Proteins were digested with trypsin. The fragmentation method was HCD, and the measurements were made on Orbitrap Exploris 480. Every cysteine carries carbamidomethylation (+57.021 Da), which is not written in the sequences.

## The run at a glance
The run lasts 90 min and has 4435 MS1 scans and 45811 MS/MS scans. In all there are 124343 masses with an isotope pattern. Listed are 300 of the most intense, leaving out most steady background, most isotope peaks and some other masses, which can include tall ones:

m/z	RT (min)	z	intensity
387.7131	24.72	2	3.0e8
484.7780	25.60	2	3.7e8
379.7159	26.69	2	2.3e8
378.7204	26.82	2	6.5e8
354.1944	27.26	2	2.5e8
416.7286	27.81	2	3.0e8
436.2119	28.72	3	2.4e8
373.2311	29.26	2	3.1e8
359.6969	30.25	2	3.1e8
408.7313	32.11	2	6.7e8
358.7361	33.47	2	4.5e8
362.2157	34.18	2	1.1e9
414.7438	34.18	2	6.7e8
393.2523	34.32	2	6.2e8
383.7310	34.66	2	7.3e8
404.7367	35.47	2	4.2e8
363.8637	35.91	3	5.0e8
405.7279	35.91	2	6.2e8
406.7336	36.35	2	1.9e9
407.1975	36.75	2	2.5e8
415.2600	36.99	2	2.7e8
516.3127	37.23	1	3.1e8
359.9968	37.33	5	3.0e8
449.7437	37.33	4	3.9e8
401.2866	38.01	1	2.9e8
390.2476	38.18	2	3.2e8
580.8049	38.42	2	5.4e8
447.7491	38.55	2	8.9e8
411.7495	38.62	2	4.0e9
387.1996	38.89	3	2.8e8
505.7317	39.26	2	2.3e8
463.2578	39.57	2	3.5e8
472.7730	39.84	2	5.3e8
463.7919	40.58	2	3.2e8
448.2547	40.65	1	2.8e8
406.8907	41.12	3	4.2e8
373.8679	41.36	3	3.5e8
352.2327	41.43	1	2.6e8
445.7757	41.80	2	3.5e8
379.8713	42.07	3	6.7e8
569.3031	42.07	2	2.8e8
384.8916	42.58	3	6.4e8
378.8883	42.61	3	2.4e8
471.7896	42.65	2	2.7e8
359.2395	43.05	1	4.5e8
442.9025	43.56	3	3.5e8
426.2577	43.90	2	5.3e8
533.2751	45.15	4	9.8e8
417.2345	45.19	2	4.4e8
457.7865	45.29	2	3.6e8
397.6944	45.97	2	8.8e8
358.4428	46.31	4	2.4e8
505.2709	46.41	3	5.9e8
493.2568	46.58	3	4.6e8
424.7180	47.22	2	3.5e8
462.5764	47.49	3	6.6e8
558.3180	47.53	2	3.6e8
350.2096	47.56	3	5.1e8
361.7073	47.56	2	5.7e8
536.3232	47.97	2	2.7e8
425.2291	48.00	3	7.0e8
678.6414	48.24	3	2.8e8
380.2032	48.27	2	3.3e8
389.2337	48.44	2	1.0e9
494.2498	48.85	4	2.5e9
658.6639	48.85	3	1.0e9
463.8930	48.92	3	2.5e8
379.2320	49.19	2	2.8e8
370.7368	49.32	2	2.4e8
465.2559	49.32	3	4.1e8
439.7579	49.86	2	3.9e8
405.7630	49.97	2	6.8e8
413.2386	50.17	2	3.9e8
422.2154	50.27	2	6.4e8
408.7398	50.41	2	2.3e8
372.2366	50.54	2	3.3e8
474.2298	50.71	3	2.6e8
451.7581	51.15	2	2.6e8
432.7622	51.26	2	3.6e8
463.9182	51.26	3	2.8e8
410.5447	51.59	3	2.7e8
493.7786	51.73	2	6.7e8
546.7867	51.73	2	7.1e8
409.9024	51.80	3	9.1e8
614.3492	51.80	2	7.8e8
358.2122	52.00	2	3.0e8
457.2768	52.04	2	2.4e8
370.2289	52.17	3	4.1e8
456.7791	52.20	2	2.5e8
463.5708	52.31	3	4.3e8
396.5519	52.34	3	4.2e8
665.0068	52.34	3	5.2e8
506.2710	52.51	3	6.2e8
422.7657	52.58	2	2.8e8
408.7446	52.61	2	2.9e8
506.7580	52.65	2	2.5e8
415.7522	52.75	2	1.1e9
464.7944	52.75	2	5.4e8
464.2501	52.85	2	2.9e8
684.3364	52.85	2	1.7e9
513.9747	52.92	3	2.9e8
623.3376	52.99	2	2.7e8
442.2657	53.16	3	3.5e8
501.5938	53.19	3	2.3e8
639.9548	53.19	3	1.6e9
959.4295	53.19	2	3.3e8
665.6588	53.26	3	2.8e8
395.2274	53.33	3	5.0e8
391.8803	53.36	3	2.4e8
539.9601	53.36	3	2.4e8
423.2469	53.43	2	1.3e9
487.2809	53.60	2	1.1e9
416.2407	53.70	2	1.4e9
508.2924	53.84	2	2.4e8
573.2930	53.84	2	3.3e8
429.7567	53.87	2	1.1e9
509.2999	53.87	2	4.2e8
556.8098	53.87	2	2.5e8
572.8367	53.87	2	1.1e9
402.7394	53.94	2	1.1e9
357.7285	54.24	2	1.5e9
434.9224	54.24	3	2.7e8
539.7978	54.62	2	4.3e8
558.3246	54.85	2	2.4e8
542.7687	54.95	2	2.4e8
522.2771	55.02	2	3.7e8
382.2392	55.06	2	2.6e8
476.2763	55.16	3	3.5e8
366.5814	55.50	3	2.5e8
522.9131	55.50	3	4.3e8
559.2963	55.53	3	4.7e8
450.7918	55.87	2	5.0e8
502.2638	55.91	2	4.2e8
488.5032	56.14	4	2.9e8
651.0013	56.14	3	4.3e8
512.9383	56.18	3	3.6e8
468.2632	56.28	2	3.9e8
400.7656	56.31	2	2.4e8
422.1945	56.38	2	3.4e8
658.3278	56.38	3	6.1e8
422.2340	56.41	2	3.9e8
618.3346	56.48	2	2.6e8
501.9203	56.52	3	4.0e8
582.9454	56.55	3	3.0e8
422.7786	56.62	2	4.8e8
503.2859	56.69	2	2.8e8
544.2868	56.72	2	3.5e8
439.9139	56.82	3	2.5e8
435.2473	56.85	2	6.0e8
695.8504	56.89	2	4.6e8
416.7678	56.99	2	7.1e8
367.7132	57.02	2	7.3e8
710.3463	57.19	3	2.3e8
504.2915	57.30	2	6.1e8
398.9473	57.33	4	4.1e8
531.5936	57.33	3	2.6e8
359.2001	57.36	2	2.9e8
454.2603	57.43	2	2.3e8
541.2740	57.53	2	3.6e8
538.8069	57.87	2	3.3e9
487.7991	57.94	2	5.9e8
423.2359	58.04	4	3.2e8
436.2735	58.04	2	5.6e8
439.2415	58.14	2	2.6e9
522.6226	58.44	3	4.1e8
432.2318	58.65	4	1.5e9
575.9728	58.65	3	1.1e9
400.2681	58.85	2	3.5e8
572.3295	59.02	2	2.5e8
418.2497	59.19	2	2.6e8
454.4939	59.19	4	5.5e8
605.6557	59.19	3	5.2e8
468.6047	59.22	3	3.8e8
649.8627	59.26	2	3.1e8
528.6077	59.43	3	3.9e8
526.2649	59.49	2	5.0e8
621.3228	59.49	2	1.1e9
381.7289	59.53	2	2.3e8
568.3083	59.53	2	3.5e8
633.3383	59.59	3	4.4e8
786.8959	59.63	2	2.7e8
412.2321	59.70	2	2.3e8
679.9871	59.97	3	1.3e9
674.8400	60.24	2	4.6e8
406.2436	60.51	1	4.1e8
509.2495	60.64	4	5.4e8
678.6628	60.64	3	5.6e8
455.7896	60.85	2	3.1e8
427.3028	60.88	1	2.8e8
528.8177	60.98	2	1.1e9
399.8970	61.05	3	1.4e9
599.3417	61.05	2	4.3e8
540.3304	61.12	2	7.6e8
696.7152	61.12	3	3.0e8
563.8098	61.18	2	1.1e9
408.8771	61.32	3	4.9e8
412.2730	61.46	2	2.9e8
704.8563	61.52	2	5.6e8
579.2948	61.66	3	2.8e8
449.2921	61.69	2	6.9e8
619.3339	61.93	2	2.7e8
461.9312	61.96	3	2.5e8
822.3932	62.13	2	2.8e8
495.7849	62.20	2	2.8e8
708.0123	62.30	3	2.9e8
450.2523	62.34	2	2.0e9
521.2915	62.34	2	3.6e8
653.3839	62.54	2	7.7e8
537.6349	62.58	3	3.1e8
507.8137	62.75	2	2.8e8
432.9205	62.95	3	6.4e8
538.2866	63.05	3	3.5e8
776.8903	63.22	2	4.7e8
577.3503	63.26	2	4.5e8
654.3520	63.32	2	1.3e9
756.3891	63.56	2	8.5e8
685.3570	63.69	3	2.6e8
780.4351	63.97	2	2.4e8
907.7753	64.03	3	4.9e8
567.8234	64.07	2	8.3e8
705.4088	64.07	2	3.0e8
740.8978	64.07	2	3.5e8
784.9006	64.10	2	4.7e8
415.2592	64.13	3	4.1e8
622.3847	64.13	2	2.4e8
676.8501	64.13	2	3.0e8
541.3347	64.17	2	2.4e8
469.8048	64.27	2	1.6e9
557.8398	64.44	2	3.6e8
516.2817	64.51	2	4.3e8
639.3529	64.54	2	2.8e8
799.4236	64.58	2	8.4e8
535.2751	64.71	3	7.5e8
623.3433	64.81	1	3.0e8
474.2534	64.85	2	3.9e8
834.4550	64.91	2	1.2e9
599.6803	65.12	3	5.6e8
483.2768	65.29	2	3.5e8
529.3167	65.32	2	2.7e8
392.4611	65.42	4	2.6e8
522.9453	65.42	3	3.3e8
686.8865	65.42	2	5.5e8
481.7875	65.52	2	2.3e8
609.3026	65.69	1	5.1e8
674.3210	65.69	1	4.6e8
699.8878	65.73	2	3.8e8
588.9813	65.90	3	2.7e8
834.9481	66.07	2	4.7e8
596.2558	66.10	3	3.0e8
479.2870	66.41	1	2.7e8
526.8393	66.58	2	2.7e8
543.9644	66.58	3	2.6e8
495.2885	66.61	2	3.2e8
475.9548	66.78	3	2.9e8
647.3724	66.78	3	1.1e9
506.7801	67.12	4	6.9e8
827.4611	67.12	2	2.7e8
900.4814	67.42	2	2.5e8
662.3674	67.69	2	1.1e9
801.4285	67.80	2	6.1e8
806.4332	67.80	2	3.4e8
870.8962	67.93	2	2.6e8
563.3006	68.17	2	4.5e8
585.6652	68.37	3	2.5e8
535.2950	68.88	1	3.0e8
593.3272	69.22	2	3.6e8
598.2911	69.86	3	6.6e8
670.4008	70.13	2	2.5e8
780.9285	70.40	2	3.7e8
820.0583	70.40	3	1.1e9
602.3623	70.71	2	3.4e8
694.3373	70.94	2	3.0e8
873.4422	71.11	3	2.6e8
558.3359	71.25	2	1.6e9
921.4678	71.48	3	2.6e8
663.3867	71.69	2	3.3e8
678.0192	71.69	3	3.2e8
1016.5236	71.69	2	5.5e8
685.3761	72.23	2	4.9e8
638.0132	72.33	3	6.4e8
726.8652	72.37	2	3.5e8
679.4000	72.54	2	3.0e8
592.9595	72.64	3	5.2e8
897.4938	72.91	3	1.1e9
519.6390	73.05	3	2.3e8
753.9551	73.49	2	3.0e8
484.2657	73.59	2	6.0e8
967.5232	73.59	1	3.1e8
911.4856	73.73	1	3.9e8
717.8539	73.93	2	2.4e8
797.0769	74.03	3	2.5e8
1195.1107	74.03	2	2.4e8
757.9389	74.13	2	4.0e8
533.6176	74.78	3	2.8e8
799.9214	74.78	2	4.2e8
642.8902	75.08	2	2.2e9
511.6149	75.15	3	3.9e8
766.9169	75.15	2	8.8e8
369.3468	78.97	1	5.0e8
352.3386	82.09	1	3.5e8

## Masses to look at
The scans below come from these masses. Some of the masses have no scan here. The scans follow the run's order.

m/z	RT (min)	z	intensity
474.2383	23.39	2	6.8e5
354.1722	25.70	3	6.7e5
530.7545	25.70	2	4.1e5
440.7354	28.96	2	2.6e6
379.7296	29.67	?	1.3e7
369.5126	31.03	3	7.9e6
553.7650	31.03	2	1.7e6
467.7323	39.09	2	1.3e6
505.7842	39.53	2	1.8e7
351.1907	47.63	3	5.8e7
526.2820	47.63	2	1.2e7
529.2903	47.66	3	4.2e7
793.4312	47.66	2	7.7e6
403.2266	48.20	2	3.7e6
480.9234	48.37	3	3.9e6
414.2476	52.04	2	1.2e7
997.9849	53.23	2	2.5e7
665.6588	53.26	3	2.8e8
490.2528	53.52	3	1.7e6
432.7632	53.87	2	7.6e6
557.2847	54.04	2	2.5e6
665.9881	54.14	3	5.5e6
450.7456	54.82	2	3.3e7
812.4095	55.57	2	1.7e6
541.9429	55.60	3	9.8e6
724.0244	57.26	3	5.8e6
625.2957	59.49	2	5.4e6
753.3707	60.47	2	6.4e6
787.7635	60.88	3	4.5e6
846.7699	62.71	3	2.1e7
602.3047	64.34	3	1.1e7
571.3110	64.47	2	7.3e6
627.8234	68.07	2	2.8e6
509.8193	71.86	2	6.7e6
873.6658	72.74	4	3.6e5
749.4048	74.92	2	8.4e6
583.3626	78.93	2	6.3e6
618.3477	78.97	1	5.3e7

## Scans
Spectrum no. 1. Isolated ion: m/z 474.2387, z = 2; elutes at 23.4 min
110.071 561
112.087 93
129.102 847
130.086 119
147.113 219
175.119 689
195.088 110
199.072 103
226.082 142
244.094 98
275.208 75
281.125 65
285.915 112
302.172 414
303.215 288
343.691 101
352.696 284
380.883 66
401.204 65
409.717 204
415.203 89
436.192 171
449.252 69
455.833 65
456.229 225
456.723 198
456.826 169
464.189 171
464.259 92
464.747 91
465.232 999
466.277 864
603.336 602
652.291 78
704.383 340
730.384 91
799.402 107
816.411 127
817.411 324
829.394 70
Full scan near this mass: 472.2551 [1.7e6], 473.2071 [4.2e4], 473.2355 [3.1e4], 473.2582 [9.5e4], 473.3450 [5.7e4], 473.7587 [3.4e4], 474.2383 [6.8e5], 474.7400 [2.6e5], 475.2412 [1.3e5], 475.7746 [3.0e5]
Ions assigned:
* 175.119 = y1
* 303.215 = y2
* 466.277 = y3
* 603.336 = y4
* 302.172 = y4(2+)
* 704.383 = y5
* 352.696 = y5(2+)
* 409.717 = y6(2+)
* 244.094 = b2
* 449.252 = y3-17
* 343.691 = y5-18(2+)
* 401.204 = y6-17(2+)
* 226.082 = b2-18
* 464.189 = b4-18
* 465.232 = parent-18(2+)
* 110.071 = Imm-H
* 112.087 = Imm-R-17
Leading candidate: ENTHYKR
ID confidence: firm

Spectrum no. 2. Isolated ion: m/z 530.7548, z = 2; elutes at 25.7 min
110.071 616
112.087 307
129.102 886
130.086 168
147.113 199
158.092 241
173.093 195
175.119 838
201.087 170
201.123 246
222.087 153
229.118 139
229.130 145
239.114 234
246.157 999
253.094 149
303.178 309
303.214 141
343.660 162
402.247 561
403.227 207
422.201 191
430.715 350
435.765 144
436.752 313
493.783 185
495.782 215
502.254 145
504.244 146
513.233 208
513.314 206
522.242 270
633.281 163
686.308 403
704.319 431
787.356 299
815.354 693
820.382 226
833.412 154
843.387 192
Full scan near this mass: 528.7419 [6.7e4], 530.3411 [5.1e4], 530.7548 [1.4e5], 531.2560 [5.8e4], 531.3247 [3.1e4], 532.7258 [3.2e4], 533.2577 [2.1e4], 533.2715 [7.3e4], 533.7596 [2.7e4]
Ions assigned:
* 175.119 = y1
* 246.157 = y2
* 504.244 = y4
* 633.281 = y5
* 704.319 = y6
* 430.715 = y7(2+)
* 201.087 = b2
* 686.308 = b6
* 343.660 = b6(2+)
* 815.354 = b7
* 158.092 = y1-17
* 229.130 = y2-17
* 843.387 = y7-17
* 422.201 = y7-17(2+)
* 173.093 = a2
* 787.356 = a7
* 522.242 = parent-17(2+)
* 112.087 = Imm-R-17
Leading candidate: AERAEEEAR
ID confidence: firm

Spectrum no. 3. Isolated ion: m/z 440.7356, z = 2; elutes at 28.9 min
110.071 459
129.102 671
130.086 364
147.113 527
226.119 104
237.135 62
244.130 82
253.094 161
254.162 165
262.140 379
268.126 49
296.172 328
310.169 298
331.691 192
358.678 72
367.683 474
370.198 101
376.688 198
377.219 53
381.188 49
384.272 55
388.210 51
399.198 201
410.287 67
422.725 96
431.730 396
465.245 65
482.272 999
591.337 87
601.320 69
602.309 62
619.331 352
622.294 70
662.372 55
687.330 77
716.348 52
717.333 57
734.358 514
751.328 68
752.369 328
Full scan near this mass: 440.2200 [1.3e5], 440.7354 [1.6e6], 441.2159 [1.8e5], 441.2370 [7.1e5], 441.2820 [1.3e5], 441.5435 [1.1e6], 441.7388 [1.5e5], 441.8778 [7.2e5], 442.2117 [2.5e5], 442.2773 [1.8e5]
Ions assigned:
* 147.113 = y1
* 262.140 = y2
* 399.198 = y3
* 254.162 = b2
* 482.272 = b4
* 619.331 = b5
* 310.169 = b5(2+)
* 734.358 = b6
* 367.683 = b6(2+)
* 129.102 = y1-18
* 130.086 = y1-17
* 244.130 = y2-18
* 381.188 = y3-18
* 237.135 = b2-17
* 465.245 = b4-17
* 601.320 = b5-18
* 602.309 = b5-17
* 716.348 = b6-18
* 717.333 = b6-17
* 358.678 = b6-18(2+)
* 591.337 = a5
* 431.730 = parent-18(2+)
* 253.094 = internal-DH
* 110.071 = Imm-H
Leading candidate: PRIDHDK
ID confidence: good

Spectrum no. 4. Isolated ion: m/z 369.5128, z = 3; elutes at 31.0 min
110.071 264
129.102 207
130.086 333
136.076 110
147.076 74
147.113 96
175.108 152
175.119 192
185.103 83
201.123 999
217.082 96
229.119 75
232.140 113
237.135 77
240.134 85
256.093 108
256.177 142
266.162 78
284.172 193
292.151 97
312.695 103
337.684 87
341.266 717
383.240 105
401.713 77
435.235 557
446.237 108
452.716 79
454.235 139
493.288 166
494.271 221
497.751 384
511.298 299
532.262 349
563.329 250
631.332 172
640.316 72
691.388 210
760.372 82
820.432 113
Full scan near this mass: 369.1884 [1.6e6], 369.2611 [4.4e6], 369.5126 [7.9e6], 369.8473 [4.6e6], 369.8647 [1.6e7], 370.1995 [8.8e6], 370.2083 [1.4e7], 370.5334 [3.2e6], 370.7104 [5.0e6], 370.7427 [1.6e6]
Ions assigned:
* 175.119 = y1
* 232.140 = y2
* 185.103 = y3(2+)
* 532.262 = y4
* 631.332 = y5
* 760.372 = y6
* 452.716 = y8(2+)
* 175.108 = a2
* 110.071 = Imm-H
* 136.076 = Imm-Y
Leading candidate: TTGSEVYHGR
ID confidence: firm

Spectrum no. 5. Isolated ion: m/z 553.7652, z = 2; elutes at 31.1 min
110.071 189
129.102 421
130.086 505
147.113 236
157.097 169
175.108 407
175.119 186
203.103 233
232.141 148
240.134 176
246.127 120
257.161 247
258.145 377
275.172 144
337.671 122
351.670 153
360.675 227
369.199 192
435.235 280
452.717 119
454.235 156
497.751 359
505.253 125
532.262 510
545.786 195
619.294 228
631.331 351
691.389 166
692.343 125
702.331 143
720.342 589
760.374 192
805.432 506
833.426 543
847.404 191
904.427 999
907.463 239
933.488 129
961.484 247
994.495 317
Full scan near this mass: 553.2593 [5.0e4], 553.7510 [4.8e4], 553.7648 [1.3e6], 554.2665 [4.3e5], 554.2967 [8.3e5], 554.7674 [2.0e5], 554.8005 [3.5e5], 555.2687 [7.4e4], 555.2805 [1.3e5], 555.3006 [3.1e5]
The same neutral mass as scan 4, at another charge and at about the same time. The peaks in common include scan 4's y1, y2, y4, y5, y6 and y8(2+).
Ions assigned:
* 175.119 = y1
* 232.141 = y2
* 369.199 = y3
* 532.262 = y4
* 631.331 = y5
* 760.374 = y6
* 847.404 = y7
* 904.427 = y8
* 452.717 = y8(2+)
* 203.103 = b2
* 175.108 = a2
* 110.071 = Imm-H
Leading candidate: TTGSEVYHGR
ID confidence: firm

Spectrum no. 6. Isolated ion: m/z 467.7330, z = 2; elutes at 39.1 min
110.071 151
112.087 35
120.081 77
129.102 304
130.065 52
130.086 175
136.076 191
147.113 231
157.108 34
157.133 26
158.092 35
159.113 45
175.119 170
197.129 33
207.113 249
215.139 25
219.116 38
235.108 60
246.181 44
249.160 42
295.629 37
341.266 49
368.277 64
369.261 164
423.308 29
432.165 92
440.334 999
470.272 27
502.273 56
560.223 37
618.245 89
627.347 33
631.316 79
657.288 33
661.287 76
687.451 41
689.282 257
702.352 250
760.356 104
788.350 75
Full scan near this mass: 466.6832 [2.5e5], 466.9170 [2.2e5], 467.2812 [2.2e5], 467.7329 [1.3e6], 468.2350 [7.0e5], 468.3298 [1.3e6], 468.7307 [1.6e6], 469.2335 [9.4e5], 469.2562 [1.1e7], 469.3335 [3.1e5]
Ions assigned:
* 147.113 = y1
* 246.181 = y2
* 432.165 = b3
* 618.245 = b4
* 689.282 = b5
* 788.350 = b6
* 129.102 = y1-18
* 130.086 = y1-17
* 661.287 = a5
* 760.356 = a6
* 112.087 = Imm-R-17
Leading candidate: RCDWAVK
ID confidence: fair

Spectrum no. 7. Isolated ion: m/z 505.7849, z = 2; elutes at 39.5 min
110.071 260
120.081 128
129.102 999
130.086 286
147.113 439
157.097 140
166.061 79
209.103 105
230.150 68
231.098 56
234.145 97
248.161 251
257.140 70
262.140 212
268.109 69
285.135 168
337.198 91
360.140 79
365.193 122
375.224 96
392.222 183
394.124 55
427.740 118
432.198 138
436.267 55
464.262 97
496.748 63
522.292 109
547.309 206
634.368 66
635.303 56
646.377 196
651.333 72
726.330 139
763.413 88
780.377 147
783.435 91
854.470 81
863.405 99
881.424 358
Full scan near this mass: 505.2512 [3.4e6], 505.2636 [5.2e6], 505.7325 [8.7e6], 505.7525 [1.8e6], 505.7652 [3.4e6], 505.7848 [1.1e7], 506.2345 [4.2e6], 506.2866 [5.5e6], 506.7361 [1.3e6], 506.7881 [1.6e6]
Ions assigned:
* 147.113 = y1
* 248.161 = y2
* 547.309 = y5
* 646.377 = y6
* 783.435 = y7
* 392.222 = y7(2+)
* 854.470 = y8
* 427.740 = y8(2+)
* 157.097 = b2
* 365.193 = b4
* 464.262 = b5
* 634.368 = b7
* 763.413 = b8
* 130.086 = y1-17
* 230.150 = y2-18
* 129.102 = a2
* 337.198 = a4
* 436.267 = a5
* 209.103 = internal-AH
* 231.098 = internal-ET
* 110.071 = Imm-H
Leading candidate: GVAHVGLETK
ID confidence: firm
Probable co-eluting peptide: KTEEFLDK, 2+, precursor 505.26. Ions: y2 262.140, y3 375.224, y4 522.292, b5 635.303, y5 651.333, y6 780.377, y7 881.424

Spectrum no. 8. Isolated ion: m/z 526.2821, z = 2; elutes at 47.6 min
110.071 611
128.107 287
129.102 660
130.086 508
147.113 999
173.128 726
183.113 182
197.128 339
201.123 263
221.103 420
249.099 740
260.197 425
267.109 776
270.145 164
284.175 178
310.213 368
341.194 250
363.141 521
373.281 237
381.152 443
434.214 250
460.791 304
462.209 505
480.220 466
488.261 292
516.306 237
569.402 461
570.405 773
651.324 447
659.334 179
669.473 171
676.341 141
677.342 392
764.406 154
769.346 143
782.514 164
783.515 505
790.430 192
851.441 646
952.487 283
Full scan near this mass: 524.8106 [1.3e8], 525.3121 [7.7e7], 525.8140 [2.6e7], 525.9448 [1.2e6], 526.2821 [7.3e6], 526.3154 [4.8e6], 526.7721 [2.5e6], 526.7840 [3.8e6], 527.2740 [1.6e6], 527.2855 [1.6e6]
Ions assigned:
* 147.113 = y1
* 284.175 = y2
* 341.194 = y3
* 488.261 = y4
* 651.324 = y5
* 764.406 = y6
* 851.441 = y7
* 952.487 = y8
* 201.123 = b2
* 129.102 = y1-18
* 130.086 = y1-17
* 183.113 = b2-18
* 270.145 = b3-18
* 173.128 = a2
* 110.071 = Imm-H
Leading candidate: VTSLYFGHK
ID confidence: firm
Probable co-eluting peptide: EHNVPVIIK, 2+, precursor 524.81. Ions: y2 260.197, b2 267.109, y3 373.281, b3 381.152, b4 480.220, y5 569.402, b6 676.341, y7 782.514

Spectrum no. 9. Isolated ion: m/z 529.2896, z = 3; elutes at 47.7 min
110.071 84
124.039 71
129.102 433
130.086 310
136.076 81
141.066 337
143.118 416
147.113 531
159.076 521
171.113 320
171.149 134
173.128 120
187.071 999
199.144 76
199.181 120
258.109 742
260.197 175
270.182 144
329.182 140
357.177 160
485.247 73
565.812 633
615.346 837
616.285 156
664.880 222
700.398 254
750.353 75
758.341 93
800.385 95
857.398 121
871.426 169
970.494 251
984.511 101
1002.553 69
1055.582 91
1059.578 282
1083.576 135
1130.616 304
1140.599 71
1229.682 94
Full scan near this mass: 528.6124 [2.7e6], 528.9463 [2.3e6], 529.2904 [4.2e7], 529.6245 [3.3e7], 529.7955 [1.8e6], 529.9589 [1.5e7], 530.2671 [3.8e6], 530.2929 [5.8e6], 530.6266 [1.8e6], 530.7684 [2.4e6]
Ions assigned:
* 147.113 = y1
* 260.197 = y2
* 1002.553 = y9
* 1059.578 = y10
* 1130.616 = y11
* 565.812 = y11(2+)
* 1229.682 = y12
* 615.346 = y12(2+)
* 664.880 = y13(2+)
* 700.398 = y14(2+)
* 187.071 = b2
* 258.109 = b3
* 357.177 = b4
* 129.102 = y1-18
* 130.086 = y1-17
* 159.076 = a2
* 329.182 = a4
* 143.118 = internal-AV-28
* 171.113 = internal-AV
* 171.149 = internal-VV-28
* 199.144 = internal-VV
* 270.182 = internal-AVV
Leading candidate: GEAVVAGSAGREELIK
ID confidence: firm

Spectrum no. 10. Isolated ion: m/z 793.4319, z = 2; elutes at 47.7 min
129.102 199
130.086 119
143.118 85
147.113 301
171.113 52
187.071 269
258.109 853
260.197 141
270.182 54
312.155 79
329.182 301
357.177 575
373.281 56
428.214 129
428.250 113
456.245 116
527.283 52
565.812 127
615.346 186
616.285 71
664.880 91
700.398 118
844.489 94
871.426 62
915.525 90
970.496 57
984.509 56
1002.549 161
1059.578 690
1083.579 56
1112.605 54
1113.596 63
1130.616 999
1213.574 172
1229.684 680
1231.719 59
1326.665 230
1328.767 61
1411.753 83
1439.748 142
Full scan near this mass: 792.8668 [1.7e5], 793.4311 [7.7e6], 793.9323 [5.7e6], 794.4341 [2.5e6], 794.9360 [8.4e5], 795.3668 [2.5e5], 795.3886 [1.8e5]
The same neutral mass as scan 9, at another charge and at about the same time. The peaks in common include that scan's y9, y10, y11, y11(2+), y12, y12(2+), y13(2+) and y14(2+).
Ions assigned:
* 147.113 = y1
* 260.197 = y2
* 373.281 = y3
* 844.489 = y7
* 915.525 = y8
* 1002.549 = y9
* 1059.578 = y10
* 1130.616 = y11
* 565.812 = y11(2+)
* 1229.684 = y12
* 615.346 = y12(2+)
* 664.880 = y13(2+)
* 700.398 = y14(2+)
* 187.071 = b2
* 258.109 = b3
* 357.177 = b4
* 456.245 = b5
* 527.283 = b6
* 1213.574 = b13
* 1326.665 = b14
* 1439.748 = b15
* 129.102 = y1-18
* 130.086 = y1-17
* 1112.605 = y11-18
* 1113.596 = y11-17
* 329.182 = a4
* 428.250 = a5
* 1411.753 = a15
* 143.118 = internal-AV-28
* 171.113 = internal-AV
* 270.182 = internal-AVV
Leading candidate: GEAVVAGSAGREELIK
ID confidence: firm

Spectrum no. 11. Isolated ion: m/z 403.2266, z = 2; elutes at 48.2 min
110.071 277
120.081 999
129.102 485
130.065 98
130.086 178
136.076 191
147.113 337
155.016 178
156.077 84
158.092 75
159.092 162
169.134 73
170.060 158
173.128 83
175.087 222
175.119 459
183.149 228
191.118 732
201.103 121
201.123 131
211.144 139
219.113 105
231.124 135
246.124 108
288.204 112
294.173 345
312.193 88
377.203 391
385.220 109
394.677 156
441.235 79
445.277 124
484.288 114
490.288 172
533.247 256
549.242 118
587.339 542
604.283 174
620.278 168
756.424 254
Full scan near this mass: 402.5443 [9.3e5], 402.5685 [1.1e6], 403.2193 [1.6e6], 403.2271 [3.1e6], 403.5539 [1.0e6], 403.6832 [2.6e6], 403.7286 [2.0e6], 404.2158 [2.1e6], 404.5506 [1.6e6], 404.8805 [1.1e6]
Ions assigned:
* 147.113 = y1
* 377.203 = y3
* 490.288 = y4
* 587.339 = y5
* 294.173 = y5(2+)
* 219.113 = b2
* 129.102 = y1-18
* 130.086 = y1-17
* 201.103 = b2-18
* 191.118 = a2
* 183.149 = internal-PI-28
* 211.144 = internal-PI
* 312.193 = internal-PIT
* 441.235 = internal-PITE
* 120.081 = Imm-F
Leading candidate: AFPITEK
ID confidence: tentative

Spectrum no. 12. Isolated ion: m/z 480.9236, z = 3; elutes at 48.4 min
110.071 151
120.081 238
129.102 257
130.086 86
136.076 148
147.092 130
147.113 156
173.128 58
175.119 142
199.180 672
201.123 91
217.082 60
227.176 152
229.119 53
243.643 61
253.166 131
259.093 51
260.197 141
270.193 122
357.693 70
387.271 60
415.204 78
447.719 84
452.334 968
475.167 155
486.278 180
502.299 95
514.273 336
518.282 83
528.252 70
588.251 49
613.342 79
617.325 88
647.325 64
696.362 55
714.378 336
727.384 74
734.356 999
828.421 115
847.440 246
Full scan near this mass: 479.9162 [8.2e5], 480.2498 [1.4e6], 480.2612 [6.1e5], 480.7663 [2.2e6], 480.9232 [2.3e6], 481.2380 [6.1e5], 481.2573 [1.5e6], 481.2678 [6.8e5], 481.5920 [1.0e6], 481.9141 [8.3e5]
Ions assigned:
* 175.119 = y1
* 387.271 = y3
* 502.299 = y4
* 617.325 = y5
* 714.378 = y6
* 357.693 = y6(2+)
* 828.421 = y7
* 415.204 = b4
* 514.273 = b5
* 613.342 = b6
* 727.384 = b7
* 696.362 = y6-18
* 486.278 = a5
Leading candidate: SRGNVVNPDDIVR
ID confidence: firm

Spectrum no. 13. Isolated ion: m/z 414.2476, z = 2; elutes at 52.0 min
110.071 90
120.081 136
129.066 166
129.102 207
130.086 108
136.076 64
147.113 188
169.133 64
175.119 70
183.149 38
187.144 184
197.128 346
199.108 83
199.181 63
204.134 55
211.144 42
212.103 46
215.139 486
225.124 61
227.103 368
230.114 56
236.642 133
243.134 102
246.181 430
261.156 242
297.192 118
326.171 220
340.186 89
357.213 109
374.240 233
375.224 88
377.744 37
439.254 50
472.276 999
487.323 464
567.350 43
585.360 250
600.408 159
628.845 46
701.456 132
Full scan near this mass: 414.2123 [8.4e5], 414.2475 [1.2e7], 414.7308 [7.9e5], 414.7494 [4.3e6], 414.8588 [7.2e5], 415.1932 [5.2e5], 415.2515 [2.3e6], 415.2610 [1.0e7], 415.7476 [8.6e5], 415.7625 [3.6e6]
Ions assigned:
* 147.113 = y1
* 246.181 = y2
* 375.224 = y3
* 472.276 = y4
* 236.642 = y4(2+)
* 585.360 = y5
* 243.134 = b2
* 129.102 = y1-18
* 130.086 = y1-17
* 357.213 = y3-18
* 567.350 = y5-18
* 225.124 = b2-18
* 215.139 = a2
* 183.149 = internal-LP-28
* 199.108 = internal-PE-28
* 211.144 = internal-LP
* 227.103 = internal-PE
* 326.171 = internal-PEV
* 340.186 = internal-LPE
* 439.254 = internal-LPEV
Leading candidate: EILPEVK
ID confidence: good

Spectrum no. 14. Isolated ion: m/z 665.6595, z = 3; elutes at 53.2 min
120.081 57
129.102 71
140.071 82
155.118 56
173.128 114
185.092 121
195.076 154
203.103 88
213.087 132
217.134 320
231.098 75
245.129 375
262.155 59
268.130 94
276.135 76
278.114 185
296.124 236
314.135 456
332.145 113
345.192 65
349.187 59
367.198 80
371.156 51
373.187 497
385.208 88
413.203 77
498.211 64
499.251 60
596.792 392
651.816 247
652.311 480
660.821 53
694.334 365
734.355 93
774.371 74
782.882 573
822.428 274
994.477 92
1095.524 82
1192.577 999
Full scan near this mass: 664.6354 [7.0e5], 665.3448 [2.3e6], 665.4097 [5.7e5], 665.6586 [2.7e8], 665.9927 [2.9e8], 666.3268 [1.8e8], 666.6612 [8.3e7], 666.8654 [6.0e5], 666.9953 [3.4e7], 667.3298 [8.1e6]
Ions assigned:
* 498.211 = y3
* 694.334 = y5
* 822.428 = y6
* 994.477 = y8
* 1095.524 = y9
* 1192.577 = y10
* 596.792 = y10(2+)
* 660.821 = y11(2+)
* 734.355 = y12(2+)
* 782.882 = y13(2+)
* 231.098 = b2
* 332.145 = b3
* 651.816 = y11-18(2+)
* 652.311 = y11-17(2+)
* 774.371 = y13-17(2+)
* 213.087 = b2-18
* 314.135 = b3-18
* 413.203 = b4-18
* 203.103 = a2
* 217.134 = internal-PF-28
* 245.129 = internal-PF
* 276.135 = internal-FQ
* 371.156 = internal-PTGD
* 373.187 = internal-PFQ
* 499.251 = internal-PTGDK
* 120.081 = Imm-F
Leading candidate: ETTVPFQPTGDKPVYCR
ID confidence: firm

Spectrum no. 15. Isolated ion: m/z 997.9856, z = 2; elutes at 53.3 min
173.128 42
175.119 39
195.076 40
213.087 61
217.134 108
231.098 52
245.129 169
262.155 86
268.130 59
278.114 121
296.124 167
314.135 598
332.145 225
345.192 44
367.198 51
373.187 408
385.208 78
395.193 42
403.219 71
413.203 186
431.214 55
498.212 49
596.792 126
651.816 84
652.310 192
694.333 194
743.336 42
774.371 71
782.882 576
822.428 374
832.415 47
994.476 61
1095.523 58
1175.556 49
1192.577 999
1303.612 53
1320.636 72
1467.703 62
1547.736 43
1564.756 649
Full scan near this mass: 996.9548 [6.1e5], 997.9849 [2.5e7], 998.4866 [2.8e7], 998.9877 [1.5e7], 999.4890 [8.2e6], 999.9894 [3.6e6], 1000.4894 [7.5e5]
The same neutral mass as scan 14, at another charge and at about the same time. Recurring here: scan 14's y3, y5, y6, y8, y9, y10, y10(2+) and y13(2+).
Ions assigned:
* 175.119 = y1
* 498.212 = y3
* 694.333 = y5
* 822.428 = y6
* 994.476 = y8
* 1095.523 = y9
* 1192.577 = y10
* 596.792 = y10(2+)
* 1320.636 = y11
* 1467.703 = y12
* 1564.756 = y13
* 782.882 = y13(2+)
* 832.415 = y14(2+)
* 231.098 = b2
* 332.145 = b3
* 431.214 = b4
* 1175.556 = y10-17
* 1303.612 = y11-17
* 651.816 = y11-18(2+)
* 652.310 = y11-17(2+)
* 1547.736 = y13-17
* 774.371 = y13-17(2+)
* 213.087 = b2-18
* 314.135 = b3-18
* 413.203 = b4-18
* 403.219 = a4
* 217.134 = internal-PF-28
* 245.129 = internal-PF
* 373.187 = internal-PFQ
Leading candidate: ETTVPFQPTGDKPVYCR
ID confidence: firm

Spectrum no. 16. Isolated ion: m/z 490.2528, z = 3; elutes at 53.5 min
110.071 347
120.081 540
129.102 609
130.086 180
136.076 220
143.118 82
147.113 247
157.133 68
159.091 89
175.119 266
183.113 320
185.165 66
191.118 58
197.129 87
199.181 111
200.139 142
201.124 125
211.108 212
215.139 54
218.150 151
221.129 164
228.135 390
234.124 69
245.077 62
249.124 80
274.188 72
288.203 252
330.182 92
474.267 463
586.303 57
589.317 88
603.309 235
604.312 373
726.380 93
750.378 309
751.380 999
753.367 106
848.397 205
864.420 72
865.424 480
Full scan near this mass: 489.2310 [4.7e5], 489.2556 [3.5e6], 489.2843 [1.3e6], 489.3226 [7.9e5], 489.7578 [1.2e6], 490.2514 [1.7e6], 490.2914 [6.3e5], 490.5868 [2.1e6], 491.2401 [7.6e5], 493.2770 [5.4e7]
Ions assigned:
* 147.113 = y1
* 218.150 = y2
* 589.317 = y5
* 726.380 = y6
* 129.102 = y1-18
* 130.086 = y1-17
* 200.139 = y2-18
* 201.124 = y2-17
* 604.312 = y10-18(2+)
* 110.071 = Imm-H
* 159.091 = Imm-W
Leading candidate: KDEAWLHELEAK
ID confidence: good

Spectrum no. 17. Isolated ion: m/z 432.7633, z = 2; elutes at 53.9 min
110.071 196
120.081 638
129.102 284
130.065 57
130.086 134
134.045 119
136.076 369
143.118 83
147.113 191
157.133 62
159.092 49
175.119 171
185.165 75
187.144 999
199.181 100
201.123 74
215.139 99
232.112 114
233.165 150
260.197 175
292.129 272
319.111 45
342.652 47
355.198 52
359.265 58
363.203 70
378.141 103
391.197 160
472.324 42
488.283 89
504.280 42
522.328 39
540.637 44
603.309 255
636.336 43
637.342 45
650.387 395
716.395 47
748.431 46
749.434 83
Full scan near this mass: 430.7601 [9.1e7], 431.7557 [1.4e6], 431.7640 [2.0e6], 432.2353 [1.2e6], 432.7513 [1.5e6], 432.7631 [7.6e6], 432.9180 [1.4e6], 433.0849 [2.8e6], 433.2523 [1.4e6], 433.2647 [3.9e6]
Ions assigned:
* 147.113 = y1
* 260.197 = y2
* 359.265 = y3
* 522.328 = y4
* 650.387 = y6
* 215.139 = b2
* 129.102 = y1-18
* 130.086 = y1-17
* 187.144 = a2
* 292.129 = internal-GAY
* 391.197 = internal-GAYV
* 136.076 = Imm-Y
Leading candidate: TLGAYVLK
ID confidence: firm

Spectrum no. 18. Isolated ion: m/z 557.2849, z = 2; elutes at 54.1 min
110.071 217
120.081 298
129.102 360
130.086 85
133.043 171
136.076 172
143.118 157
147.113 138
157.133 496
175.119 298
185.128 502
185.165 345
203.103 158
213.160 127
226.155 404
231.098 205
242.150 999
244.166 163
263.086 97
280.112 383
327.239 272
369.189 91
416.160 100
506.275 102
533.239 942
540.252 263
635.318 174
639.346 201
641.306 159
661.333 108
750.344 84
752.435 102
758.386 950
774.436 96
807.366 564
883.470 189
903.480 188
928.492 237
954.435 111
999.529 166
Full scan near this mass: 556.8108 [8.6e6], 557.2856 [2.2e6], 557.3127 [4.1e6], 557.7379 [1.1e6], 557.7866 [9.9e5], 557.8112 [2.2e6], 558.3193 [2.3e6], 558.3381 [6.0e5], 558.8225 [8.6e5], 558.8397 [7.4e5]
Ions assigned:
* 175.119 = y1
* 639.346 = y5
* 752.435 = y6
* 883.470 = y7
* 231.098 = b2
* 203.103 = a2
* 136.076 = Imm-Y
Leading candidate: TEMIYSTLR
ID confidence: good
Probable co-eluting peptide: IAGLPKPTGCV, 2+, precursor 556.81. Ions: b2 185.128, b3 242.150, y5 533.239, y6 661.333, y7 758.386, y9 928.492, y10 999.529

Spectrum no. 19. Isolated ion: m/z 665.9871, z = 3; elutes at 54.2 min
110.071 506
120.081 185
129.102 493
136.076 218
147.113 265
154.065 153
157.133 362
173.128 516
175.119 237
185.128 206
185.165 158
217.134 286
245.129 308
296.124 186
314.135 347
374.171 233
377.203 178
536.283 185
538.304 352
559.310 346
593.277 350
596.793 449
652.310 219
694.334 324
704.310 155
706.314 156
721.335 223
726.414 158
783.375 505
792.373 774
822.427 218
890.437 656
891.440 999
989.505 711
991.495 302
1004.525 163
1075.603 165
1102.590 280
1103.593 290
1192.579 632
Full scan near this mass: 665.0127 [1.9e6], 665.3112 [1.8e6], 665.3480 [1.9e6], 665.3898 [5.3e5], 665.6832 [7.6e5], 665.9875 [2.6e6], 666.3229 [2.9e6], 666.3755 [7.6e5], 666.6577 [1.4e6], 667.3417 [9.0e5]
Against scan 14, this peptide measures about 0.98 Da heavier. The peaks in common include that scan's y5, y6, y10 and y10(2+). Shifted by that mass, divided by the ion's charge: that scan's y13(2+) to 783.375.
Ions assigned:
* 175.119 = y1
* 694.334 = y5
* 822.427 = y6
* 1192.579 = y10
* 596.793 = y10(2+)
* 783.375 = y13(2+)
* 652.310 = y11-18(2+)
* 314.135 = b3-18
* 374.171 = internal-PFQ[+0.9840]
* 120.081 = Imm-F
* 136.076 = Imm-Y
Leading candidate: ETTVPFQ[+0.9840]PTGDKPVYCR
ID confidence: good

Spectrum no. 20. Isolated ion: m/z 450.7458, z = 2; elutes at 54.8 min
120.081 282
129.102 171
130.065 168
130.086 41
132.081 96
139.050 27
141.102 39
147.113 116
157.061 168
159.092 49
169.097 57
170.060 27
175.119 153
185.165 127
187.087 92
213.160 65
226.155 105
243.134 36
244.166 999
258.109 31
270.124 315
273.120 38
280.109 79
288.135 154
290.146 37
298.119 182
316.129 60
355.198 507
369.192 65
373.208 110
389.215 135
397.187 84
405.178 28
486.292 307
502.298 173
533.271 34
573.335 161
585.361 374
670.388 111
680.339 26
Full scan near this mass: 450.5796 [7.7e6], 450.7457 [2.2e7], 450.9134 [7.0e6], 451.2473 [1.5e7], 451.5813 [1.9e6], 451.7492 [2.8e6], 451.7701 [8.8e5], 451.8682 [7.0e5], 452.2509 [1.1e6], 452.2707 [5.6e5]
Ions assigned:
* 147.113 = y1
* 244.166 = y2
* 373.208 = y3
* 486.292 = y4
* 585.361 = y5
* 316.129 = b2
* 129.102 = y1-18
* 130.086 = y1-17
* 226.155 = y2-18
* 355.198 = y3-18
* 298.119 = b2-18
* 397.187 = b3-18
* 288.135 = a2
* 185.165 = internal-VI-28
* 213.160 = internal-VI
* 243.134 = internal-IE
* 159.092 = Imm-W
Leading candidate: EWVIEPK
ID confidence: firm
Probable co-eluting peptide: FKQEFPAIVDR, 3+, precursor 450.58. Ions: y1 175.119, y2 290.146, y3 389.215, y4 502.298, b4 533.271, y5 573.335, y6 670.388, b5 680.339

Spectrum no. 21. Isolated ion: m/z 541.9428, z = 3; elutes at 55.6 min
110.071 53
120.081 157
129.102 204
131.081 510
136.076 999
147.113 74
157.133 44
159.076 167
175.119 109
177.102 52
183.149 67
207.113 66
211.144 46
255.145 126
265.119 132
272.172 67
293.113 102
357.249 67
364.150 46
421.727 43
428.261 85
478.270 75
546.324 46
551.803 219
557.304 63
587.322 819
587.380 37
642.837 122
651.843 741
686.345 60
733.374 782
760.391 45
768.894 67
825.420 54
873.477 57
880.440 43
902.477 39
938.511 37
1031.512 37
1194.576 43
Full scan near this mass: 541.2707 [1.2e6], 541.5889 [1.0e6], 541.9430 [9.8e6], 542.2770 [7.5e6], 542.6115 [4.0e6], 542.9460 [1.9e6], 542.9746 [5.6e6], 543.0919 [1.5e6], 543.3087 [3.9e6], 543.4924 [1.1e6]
Ions assigned:
* 175.119 = y1
* 272.172 = y2
* 428.261 = y4
* 557.304 = y5
* 686.345 = y6
* 421.727 = y7(2+)
* 478.270 = y8(2+)
* 551.803 = y9(2+)
* 587.322 = y10(2+)
* 651.843 = y11(2+)
* 733.374 = y12(2+)
* 768.894 = y13(2+)
* 159.076 = b2
* 255.145 = y2-17
* 825.420 = y7-17
* 938.511 = y8-17
* 642.837 = y11-18(2+)
* 131.081 = a2
* 265.119 = internal-YE-28
* 293.113 = internal-YE
* 364.150 = internal-AYE
* 120.081 = Imm-F
* 136.076 = Imm-Y
Leading candidate: SAYEAFIREEGVPR
ID confidence: firm

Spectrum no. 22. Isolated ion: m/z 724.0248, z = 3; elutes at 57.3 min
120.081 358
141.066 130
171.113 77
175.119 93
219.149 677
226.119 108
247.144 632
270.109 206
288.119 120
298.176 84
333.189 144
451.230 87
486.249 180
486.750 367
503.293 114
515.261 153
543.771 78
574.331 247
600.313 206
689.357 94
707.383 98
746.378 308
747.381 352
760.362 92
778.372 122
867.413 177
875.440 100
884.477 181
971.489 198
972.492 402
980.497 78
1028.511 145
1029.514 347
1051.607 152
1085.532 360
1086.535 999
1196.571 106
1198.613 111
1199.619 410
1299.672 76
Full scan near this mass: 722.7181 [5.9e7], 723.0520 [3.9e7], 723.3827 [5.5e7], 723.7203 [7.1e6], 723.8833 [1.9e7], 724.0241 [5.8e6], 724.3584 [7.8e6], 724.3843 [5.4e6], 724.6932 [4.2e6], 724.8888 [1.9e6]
Ions assigned:
* 175.119 = y1
* 707.383 = y6
* 867.413 = y7
* 980.497 = y8
* 1196.571 = y10
* 747.381 = y13(2+)
* 451.230 = b4
* 226.119 = b4(2+)
* 778.372 = b7
* 760.362 = b7-18
* 1085.532 = parent(2+)
Leading candidate: HIAEPETPVSELCYQAAVR
ID confidence: firm

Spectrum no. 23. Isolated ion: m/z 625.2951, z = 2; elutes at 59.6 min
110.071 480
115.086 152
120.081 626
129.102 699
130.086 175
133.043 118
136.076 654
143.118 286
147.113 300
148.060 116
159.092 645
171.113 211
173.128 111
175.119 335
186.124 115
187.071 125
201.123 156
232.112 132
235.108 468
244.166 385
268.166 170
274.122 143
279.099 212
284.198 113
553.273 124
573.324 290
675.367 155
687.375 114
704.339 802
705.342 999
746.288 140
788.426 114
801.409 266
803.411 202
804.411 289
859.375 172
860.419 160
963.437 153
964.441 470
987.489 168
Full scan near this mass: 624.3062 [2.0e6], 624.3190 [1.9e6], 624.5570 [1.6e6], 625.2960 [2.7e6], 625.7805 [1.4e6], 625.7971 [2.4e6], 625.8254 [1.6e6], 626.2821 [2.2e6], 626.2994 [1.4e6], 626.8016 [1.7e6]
Ions assigned:
* 147.113 = y1
* 573.324 = y5
* 801.409 = y7
* 987.489 = y8
* 129.102 = y1-18
* 130.086 = y1-17
* 235.108 = a2
* 120.081 = Imm-F
* 159.092 = Imm-W
Leading candidate: DFWNNPESIK
ID confidence: firm

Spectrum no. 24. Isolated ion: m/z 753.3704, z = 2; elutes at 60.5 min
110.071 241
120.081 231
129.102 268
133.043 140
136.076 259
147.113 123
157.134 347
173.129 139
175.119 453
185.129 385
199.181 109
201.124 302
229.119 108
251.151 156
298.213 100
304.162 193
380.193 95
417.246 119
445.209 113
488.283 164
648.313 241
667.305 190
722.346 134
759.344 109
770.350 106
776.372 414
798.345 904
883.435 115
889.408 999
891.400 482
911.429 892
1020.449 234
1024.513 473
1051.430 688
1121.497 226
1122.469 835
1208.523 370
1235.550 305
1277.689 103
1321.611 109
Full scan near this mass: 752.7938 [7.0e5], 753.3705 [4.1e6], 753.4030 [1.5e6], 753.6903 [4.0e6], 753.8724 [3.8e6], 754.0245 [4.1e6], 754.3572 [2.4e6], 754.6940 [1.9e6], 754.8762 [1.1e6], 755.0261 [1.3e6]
Ions assigned:
* 175.119 = y1
* 889.408 = y7
* 445.209 = y7(2+)
* 1020.449 = y8
* 1121.497 = y9
* 1208.523 = y10
* 1321.611 = y11
* 185.129 = b2
* 298.213 = b3
* 157.134 = a2
Leading candidate: ALLSTMPEEEVMR
ID confidence: firm
Probable co-eluting peptide: LHEETGMILLACDQCAIER, 3+, precursor 753.69. Ions: b2 251.151, y2 304.162, b3 380.193, y3 417.246, y4 488.283, y5 648.313, b6 667.305, y6 776.372, b7 798.345, y7 891.400, b8 911.429, b9 1024.513, y8 1051.430, y9 1122.469, y10 1235.550

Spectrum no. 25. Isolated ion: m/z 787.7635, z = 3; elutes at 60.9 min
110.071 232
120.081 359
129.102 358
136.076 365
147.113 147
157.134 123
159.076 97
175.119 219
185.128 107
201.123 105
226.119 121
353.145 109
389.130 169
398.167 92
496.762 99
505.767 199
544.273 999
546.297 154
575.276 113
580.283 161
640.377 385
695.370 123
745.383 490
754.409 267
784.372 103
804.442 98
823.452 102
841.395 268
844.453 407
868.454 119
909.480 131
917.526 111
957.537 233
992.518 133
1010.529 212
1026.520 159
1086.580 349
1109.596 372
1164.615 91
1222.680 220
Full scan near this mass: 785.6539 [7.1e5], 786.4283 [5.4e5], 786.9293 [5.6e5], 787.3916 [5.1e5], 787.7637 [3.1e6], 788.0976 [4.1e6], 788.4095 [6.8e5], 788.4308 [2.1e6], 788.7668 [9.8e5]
Ions assigned:
* 147.113 = y1
* 544.273 = y5
* 754.409 = y7
* 868.454 = y8
* 1026.520 = y10
* 640.377 = b5
* 909.480 = b8
* 1010.529 = b9
* 505.767 = b9(2+)
* 1109.596 = b10
* 1222.680 = b11
* 804.442 = b15(2+)
* 129.102 = y1-18
* 992.518 = b9-18
* 496.762 = b9-18(2+)
* 546.297 = b10-18(2+)
* 844.453 = b16-17(2+)
* 159.076 = internal-SA
* 201.123 = internal-TV
* 226.119 = internal-QP
* 398.167 = internal-QPGD
Leading candidate: RIEIQPGDTVIISANPIPGNEK
ID confidence: good

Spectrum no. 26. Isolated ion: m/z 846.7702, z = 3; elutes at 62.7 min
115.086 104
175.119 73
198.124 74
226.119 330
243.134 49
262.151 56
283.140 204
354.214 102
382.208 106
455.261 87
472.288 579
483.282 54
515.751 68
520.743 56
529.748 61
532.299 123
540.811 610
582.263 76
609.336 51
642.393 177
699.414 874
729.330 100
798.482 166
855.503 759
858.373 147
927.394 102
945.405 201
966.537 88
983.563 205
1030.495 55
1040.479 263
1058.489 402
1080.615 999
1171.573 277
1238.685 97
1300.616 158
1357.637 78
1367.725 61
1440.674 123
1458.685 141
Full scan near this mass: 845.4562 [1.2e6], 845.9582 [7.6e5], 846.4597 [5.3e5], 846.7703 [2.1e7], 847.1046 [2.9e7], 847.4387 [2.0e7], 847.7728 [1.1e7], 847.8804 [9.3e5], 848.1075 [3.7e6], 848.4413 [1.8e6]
Ions assigned:
* 175.119 = y1
* 262.151 = y2
* 472.288 = y4
* 642.393 = y6
* 699.414 = y7
* 798.482 = y8
* 855.503 = y9
* 983.563 = y10
* 1080.615 = y11
* 540.811 = y11(2+)
* 1238.685 = y13
* 1367.725 = y14
* 582.263 = b6
* 729.330 = b7
* 858.373 = b8
* 945.405 = b9
* 1058.489 = b10
* 529.748 = b10(2+)
* 1171.573 = b11
* 1300.616 = b12
* 1357.637 = b13
* 1458.685 = b14
* 455.261 = y4-17
* 966.537 = y10-17
* 483.282 = y10-18(2+)
* 532.299 = y11-17(2+)
* 927.394 = b9-18
* 1040.479 = b10-18
* 520.743 = b10-18(2+)
* 1440.674 = b14-18
* 1030.495 = a10
* 198.124 = internal-PQ-28
* 226.119 = internal-PQ
* 243.134 = internal-IE
* 283.140 = internal-PQG
* 382.208 = internal-PQGV
Leading candidate: TAGQSHFESLIEGTPQGVGGIPISR
ID confidence: firm

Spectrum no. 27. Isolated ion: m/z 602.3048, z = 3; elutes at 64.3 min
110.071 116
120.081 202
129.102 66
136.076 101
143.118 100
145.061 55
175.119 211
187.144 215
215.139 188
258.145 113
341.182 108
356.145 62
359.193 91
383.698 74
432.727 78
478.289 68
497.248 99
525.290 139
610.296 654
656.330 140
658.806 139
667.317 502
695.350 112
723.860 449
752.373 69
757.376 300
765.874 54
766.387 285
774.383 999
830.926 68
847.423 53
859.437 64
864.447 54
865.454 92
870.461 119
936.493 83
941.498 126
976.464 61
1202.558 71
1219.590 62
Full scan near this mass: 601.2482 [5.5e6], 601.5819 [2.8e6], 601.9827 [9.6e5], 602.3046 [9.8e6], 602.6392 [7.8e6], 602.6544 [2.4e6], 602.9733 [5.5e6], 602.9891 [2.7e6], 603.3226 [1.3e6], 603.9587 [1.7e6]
Ions assigned:
* 175.119 = y1
* 478.289 = y3
* 864.447 = y6
* 432.727 = y6(2+)
* 497.248 = y7(2+)
* 1219.590 = y9
* 610.296 = y9(2+)
* 667.317 = y10(2+)
* 723.860 = y11(2+)
* 774.383 = y12(2+)
* 830.926 = y13(2+)
* 859.437 = y14(2+)
* 145.061 = b2
* 258.145 = b3
* 359.193 = b4
* 847.423 = y6-17
* 976.464 = y7-17
* 1202.558 = y9-17
* 658.806 = y10-17(2+)
* 765.874 = y12-17(2+)
* 341.182 = b4-18
* 187.144 = internal-IT-28
* 215.139 = internal-IT
* 356.145 = internal-PEE
* 120.081 = Imm-F
Leading candidate: SGITLNPEEWAEFRR
ID confidence: firm
Probable co-eluting peptide: HEFPLAAVAITMGGHVR, 3+, precursor 602.66. Ions: y5 525.290, y6 656.330, b6 695.350, y7 757.376, b7 766.387, b8 865.454, y8 870.461, b9 936.493, y9 941.498

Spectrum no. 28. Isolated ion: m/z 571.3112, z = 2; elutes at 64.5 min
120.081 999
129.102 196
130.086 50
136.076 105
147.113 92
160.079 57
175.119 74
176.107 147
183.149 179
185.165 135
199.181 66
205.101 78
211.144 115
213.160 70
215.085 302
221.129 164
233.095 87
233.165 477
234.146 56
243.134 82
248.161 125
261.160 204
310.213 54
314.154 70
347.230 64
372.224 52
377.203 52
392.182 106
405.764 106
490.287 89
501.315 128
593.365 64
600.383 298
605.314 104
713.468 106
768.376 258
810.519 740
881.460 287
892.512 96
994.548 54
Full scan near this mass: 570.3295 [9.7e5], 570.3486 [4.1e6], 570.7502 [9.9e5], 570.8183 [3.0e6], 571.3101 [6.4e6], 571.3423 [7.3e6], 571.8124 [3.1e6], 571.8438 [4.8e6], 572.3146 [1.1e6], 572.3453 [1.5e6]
Ions assigned:
* 147.113 = y1
* 248.161 = y2
* 377.203 = y3
* 490.287 = y4
* 605.314 = y5
* 768.376 = y6
* 881.460 = y7
* 994.548 = y8
* 261.160 = b2
* 129.102 = y1-18
* 130.086 = y1-17
* 233.165 = a2
* 243.134 = internal-LE
* 392.182 = internal-IYD
* 120.081 = Imm-F
* 136.076 = Imm-Y
Leading candidate: FLIYDLETK
ID confidence: firm

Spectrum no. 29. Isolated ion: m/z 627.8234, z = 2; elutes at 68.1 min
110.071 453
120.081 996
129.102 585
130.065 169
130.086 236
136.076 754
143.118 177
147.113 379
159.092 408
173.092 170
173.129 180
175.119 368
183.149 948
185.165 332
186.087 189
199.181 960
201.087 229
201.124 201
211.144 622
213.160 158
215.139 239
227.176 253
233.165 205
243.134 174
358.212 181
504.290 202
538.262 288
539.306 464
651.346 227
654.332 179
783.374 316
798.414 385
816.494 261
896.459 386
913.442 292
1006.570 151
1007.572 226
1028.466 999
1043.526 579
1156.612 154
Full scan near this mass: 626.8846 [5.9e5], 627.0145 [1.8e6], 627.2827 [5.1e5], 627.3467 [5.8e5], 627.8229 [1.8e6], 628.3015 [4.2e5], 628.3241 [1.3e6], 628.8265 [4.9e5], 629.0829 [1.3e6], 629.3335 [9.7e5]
Ions assigned:
* 538.262 = y4
* 651.346 = y5
* 798.414 = y6
* 913.442 = y7
* 1028.466 = y8
* 227.176 = b2
* 199.181 = a2
* 504.290 = internal-IFSR
* 120.081 = Imm-F
Leading candidate: LIDDFIFSRE
ID confidence: firm

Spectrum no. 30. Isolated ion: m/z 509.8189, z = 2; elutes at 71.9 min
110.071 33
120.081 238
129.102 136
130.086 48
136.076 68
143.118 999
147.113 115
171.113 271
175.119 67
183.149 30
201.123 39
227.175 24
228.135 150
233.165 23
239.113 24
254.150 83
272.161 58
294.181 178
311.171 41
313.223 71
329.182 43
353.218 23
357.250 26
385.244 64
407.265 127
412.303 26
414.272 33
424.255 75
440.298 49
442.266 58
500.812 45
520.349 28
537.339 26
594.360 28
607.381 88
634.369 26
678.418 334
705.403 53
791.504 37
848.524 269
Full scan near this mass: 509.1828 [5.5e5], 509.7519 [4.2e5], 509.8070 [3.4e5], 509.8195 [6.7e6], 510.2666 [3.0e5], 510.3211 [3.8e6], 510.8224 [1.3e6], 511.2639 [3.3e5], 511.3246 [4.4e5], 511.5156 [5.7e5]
Ions assigned:
* 147.113 = y1
* 294.181 = y2
* 407.265 = y3
* 520.349 = y4
* 607.381 = y5
* 678.418 = y6
* 791.504 = y7
* 848.524 = y8
* 171.113 = b2
* 228.135 = b3
* 129.102 = y1-18
* 130.086 = y1-17
* 594.360 = b7-18
* 143.118 = a2
* 500.812 = parent-18(2+)
* 201.123 = internal-SI
* 227.175 = internal-II
* 254.150 = internal-IAS-18
* 272.161 = internal-IAS
* 329.182 = internal-GIAS
* 385.244 = internal-IASI
* 120.081 = Imm-F
Leading candidate: GLGIASIIFK
ID confidence: firm

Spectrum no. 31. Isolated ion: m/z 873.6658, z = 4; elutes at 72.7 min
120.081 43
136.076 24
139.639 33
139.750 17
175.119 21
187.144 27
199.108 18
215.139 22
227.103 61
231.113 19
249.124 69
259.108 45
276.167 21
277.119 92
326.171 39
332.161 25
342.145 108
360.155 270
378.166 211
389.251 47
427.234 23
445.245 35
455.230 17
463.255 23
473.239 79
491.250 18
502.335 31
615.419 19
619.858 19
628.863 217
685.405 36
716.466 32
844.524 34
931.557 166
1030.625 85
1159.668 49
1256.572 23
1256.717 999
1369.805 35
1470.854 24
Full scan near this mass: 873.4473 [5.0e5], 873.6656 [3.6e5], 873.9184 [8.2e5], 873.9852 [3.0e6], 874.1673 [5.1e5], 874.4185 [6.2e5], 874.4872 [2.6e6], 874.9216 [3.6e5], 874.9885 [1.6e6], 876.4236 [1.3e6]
Ions assigned: no assignments
Leading candidate: none found
Some peaks fit a peptide that may have been co-isolated: EFTLPEVSQTLILTR, 2+, precursor 873.99. Ions: y1 175.119, y2 276.167, b2 277.119, b3 378.166, y3 389.251, b4 491.250, y4 502.335, y5 615.419, y6 716.466, y7 844.524, y8 931.557, y9 1030.625, y10 1159.668, y11 1256.717, y12 1369.805, y13 1470.854

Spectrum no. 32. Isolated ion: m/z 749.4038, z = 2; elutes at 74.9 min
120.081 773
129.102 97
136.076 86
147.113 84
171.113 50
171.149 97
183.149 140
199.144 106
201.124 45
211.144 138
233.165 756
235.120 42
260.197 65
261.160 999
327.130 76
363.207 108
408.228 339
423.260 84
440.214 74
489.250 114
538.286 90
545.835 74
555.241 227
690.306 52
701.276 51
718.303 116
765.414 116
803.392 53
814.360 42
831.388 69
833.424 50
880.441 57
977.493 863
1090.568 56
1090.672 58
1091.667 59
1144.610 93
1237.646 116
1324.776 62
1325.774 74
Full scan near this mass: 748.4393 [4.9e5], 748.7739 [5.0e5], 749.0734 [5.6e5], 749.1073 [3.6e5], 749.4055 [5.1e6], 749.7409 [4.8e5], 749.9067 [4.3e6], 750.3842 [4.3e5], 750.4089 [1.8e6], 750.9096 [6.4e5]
Ions assigned:
* 147.113 = y1
* 260.197 = y2
* 423.260 = y3
* 538.286 = y4
* 765.414 = y6
* 880.441 = y7
* 977.493 = y8
* 489.250 = y8(2+)
* 1090.568 = y9
* 1237.646 = y10
* 261.160 = b2
* 408.228 = b3
* 129.102 = y1-18
* 233.165 = a2
* 183.149 = internal-IP-28
* 211.144 = internal-IP
* 327.130 = internal-PDN
* 440.214 = internal-IPDN
* 555.241 = internal-PDNLD
* 718.303 = internal-PDNLDY
* 120.081 = Imm-F
* 136.076 = Imm-Y
Leading candidate: FLFIPDNLDYLK
ID confidence: firm

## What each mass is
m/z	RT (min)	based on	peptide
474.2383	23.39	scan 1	ENTHYKR
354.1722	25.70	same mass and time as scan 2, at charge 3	AERAEEEAR
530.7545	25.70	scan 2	AERAEEEAR
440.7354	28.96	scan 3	PRIDHDK
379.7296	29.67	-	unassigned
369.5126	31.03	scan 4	TTGSEVYHGR
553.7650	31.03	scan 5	TTGSEVYHGR
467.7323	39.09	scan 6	RCDWAVK (uncertain)
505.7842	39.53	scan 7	GVAHVGLETK
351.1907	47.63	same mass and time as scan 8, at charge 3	VTSLYFGHK
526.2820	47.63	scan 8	VTSLYFGHK
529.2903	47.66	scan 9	GEAVVAGSAGREELIK
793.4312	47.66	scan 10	GEAVVAGSAGREELIK
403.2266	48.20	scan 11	AFPITEK (uncertain)
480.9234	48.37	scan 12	SRGNVVNPDDIVR
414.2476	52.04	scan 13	EILPEVK
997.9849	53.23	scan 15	ETTVPFQPTGDKPVYCR
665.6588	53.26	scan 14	ETTVPFQPTGDKPVYCR
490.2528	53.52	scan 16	KDEAWLHELEAK
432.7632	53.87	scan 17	TLGAYVLK
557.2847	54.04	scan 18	TEMIYSTLR
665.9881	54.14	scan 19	ETTVPFQ[+0.9840]PTGDKPVYCR
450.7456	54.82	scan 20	EWVIEPK
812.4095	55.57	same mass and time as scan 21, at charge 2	SAYEAFIREEGVPR
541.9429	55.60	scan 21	SAYEAFIREEGVPR
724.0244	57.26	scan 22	HIAEPETPVSELCYQAAVR
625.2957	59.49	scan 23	DFWNNPESIK
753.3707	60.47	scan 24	ALLSTMPEEEVMR
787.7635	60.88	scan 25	RIEIQPGDTVIISANPIPGNEK
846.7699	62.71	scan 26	TAGQSHFESLIEGTPQGVGGIPISR
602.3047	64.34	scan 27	SGITLNPEEWAEFRR
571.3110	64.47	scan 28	FLIYDLETK
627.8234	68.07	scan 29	LIDDFIFSRE
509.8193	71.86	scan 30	GLGIASIIFK
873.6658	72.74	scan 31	unassigned
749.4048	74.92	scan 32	FLFIPDNLDYLK
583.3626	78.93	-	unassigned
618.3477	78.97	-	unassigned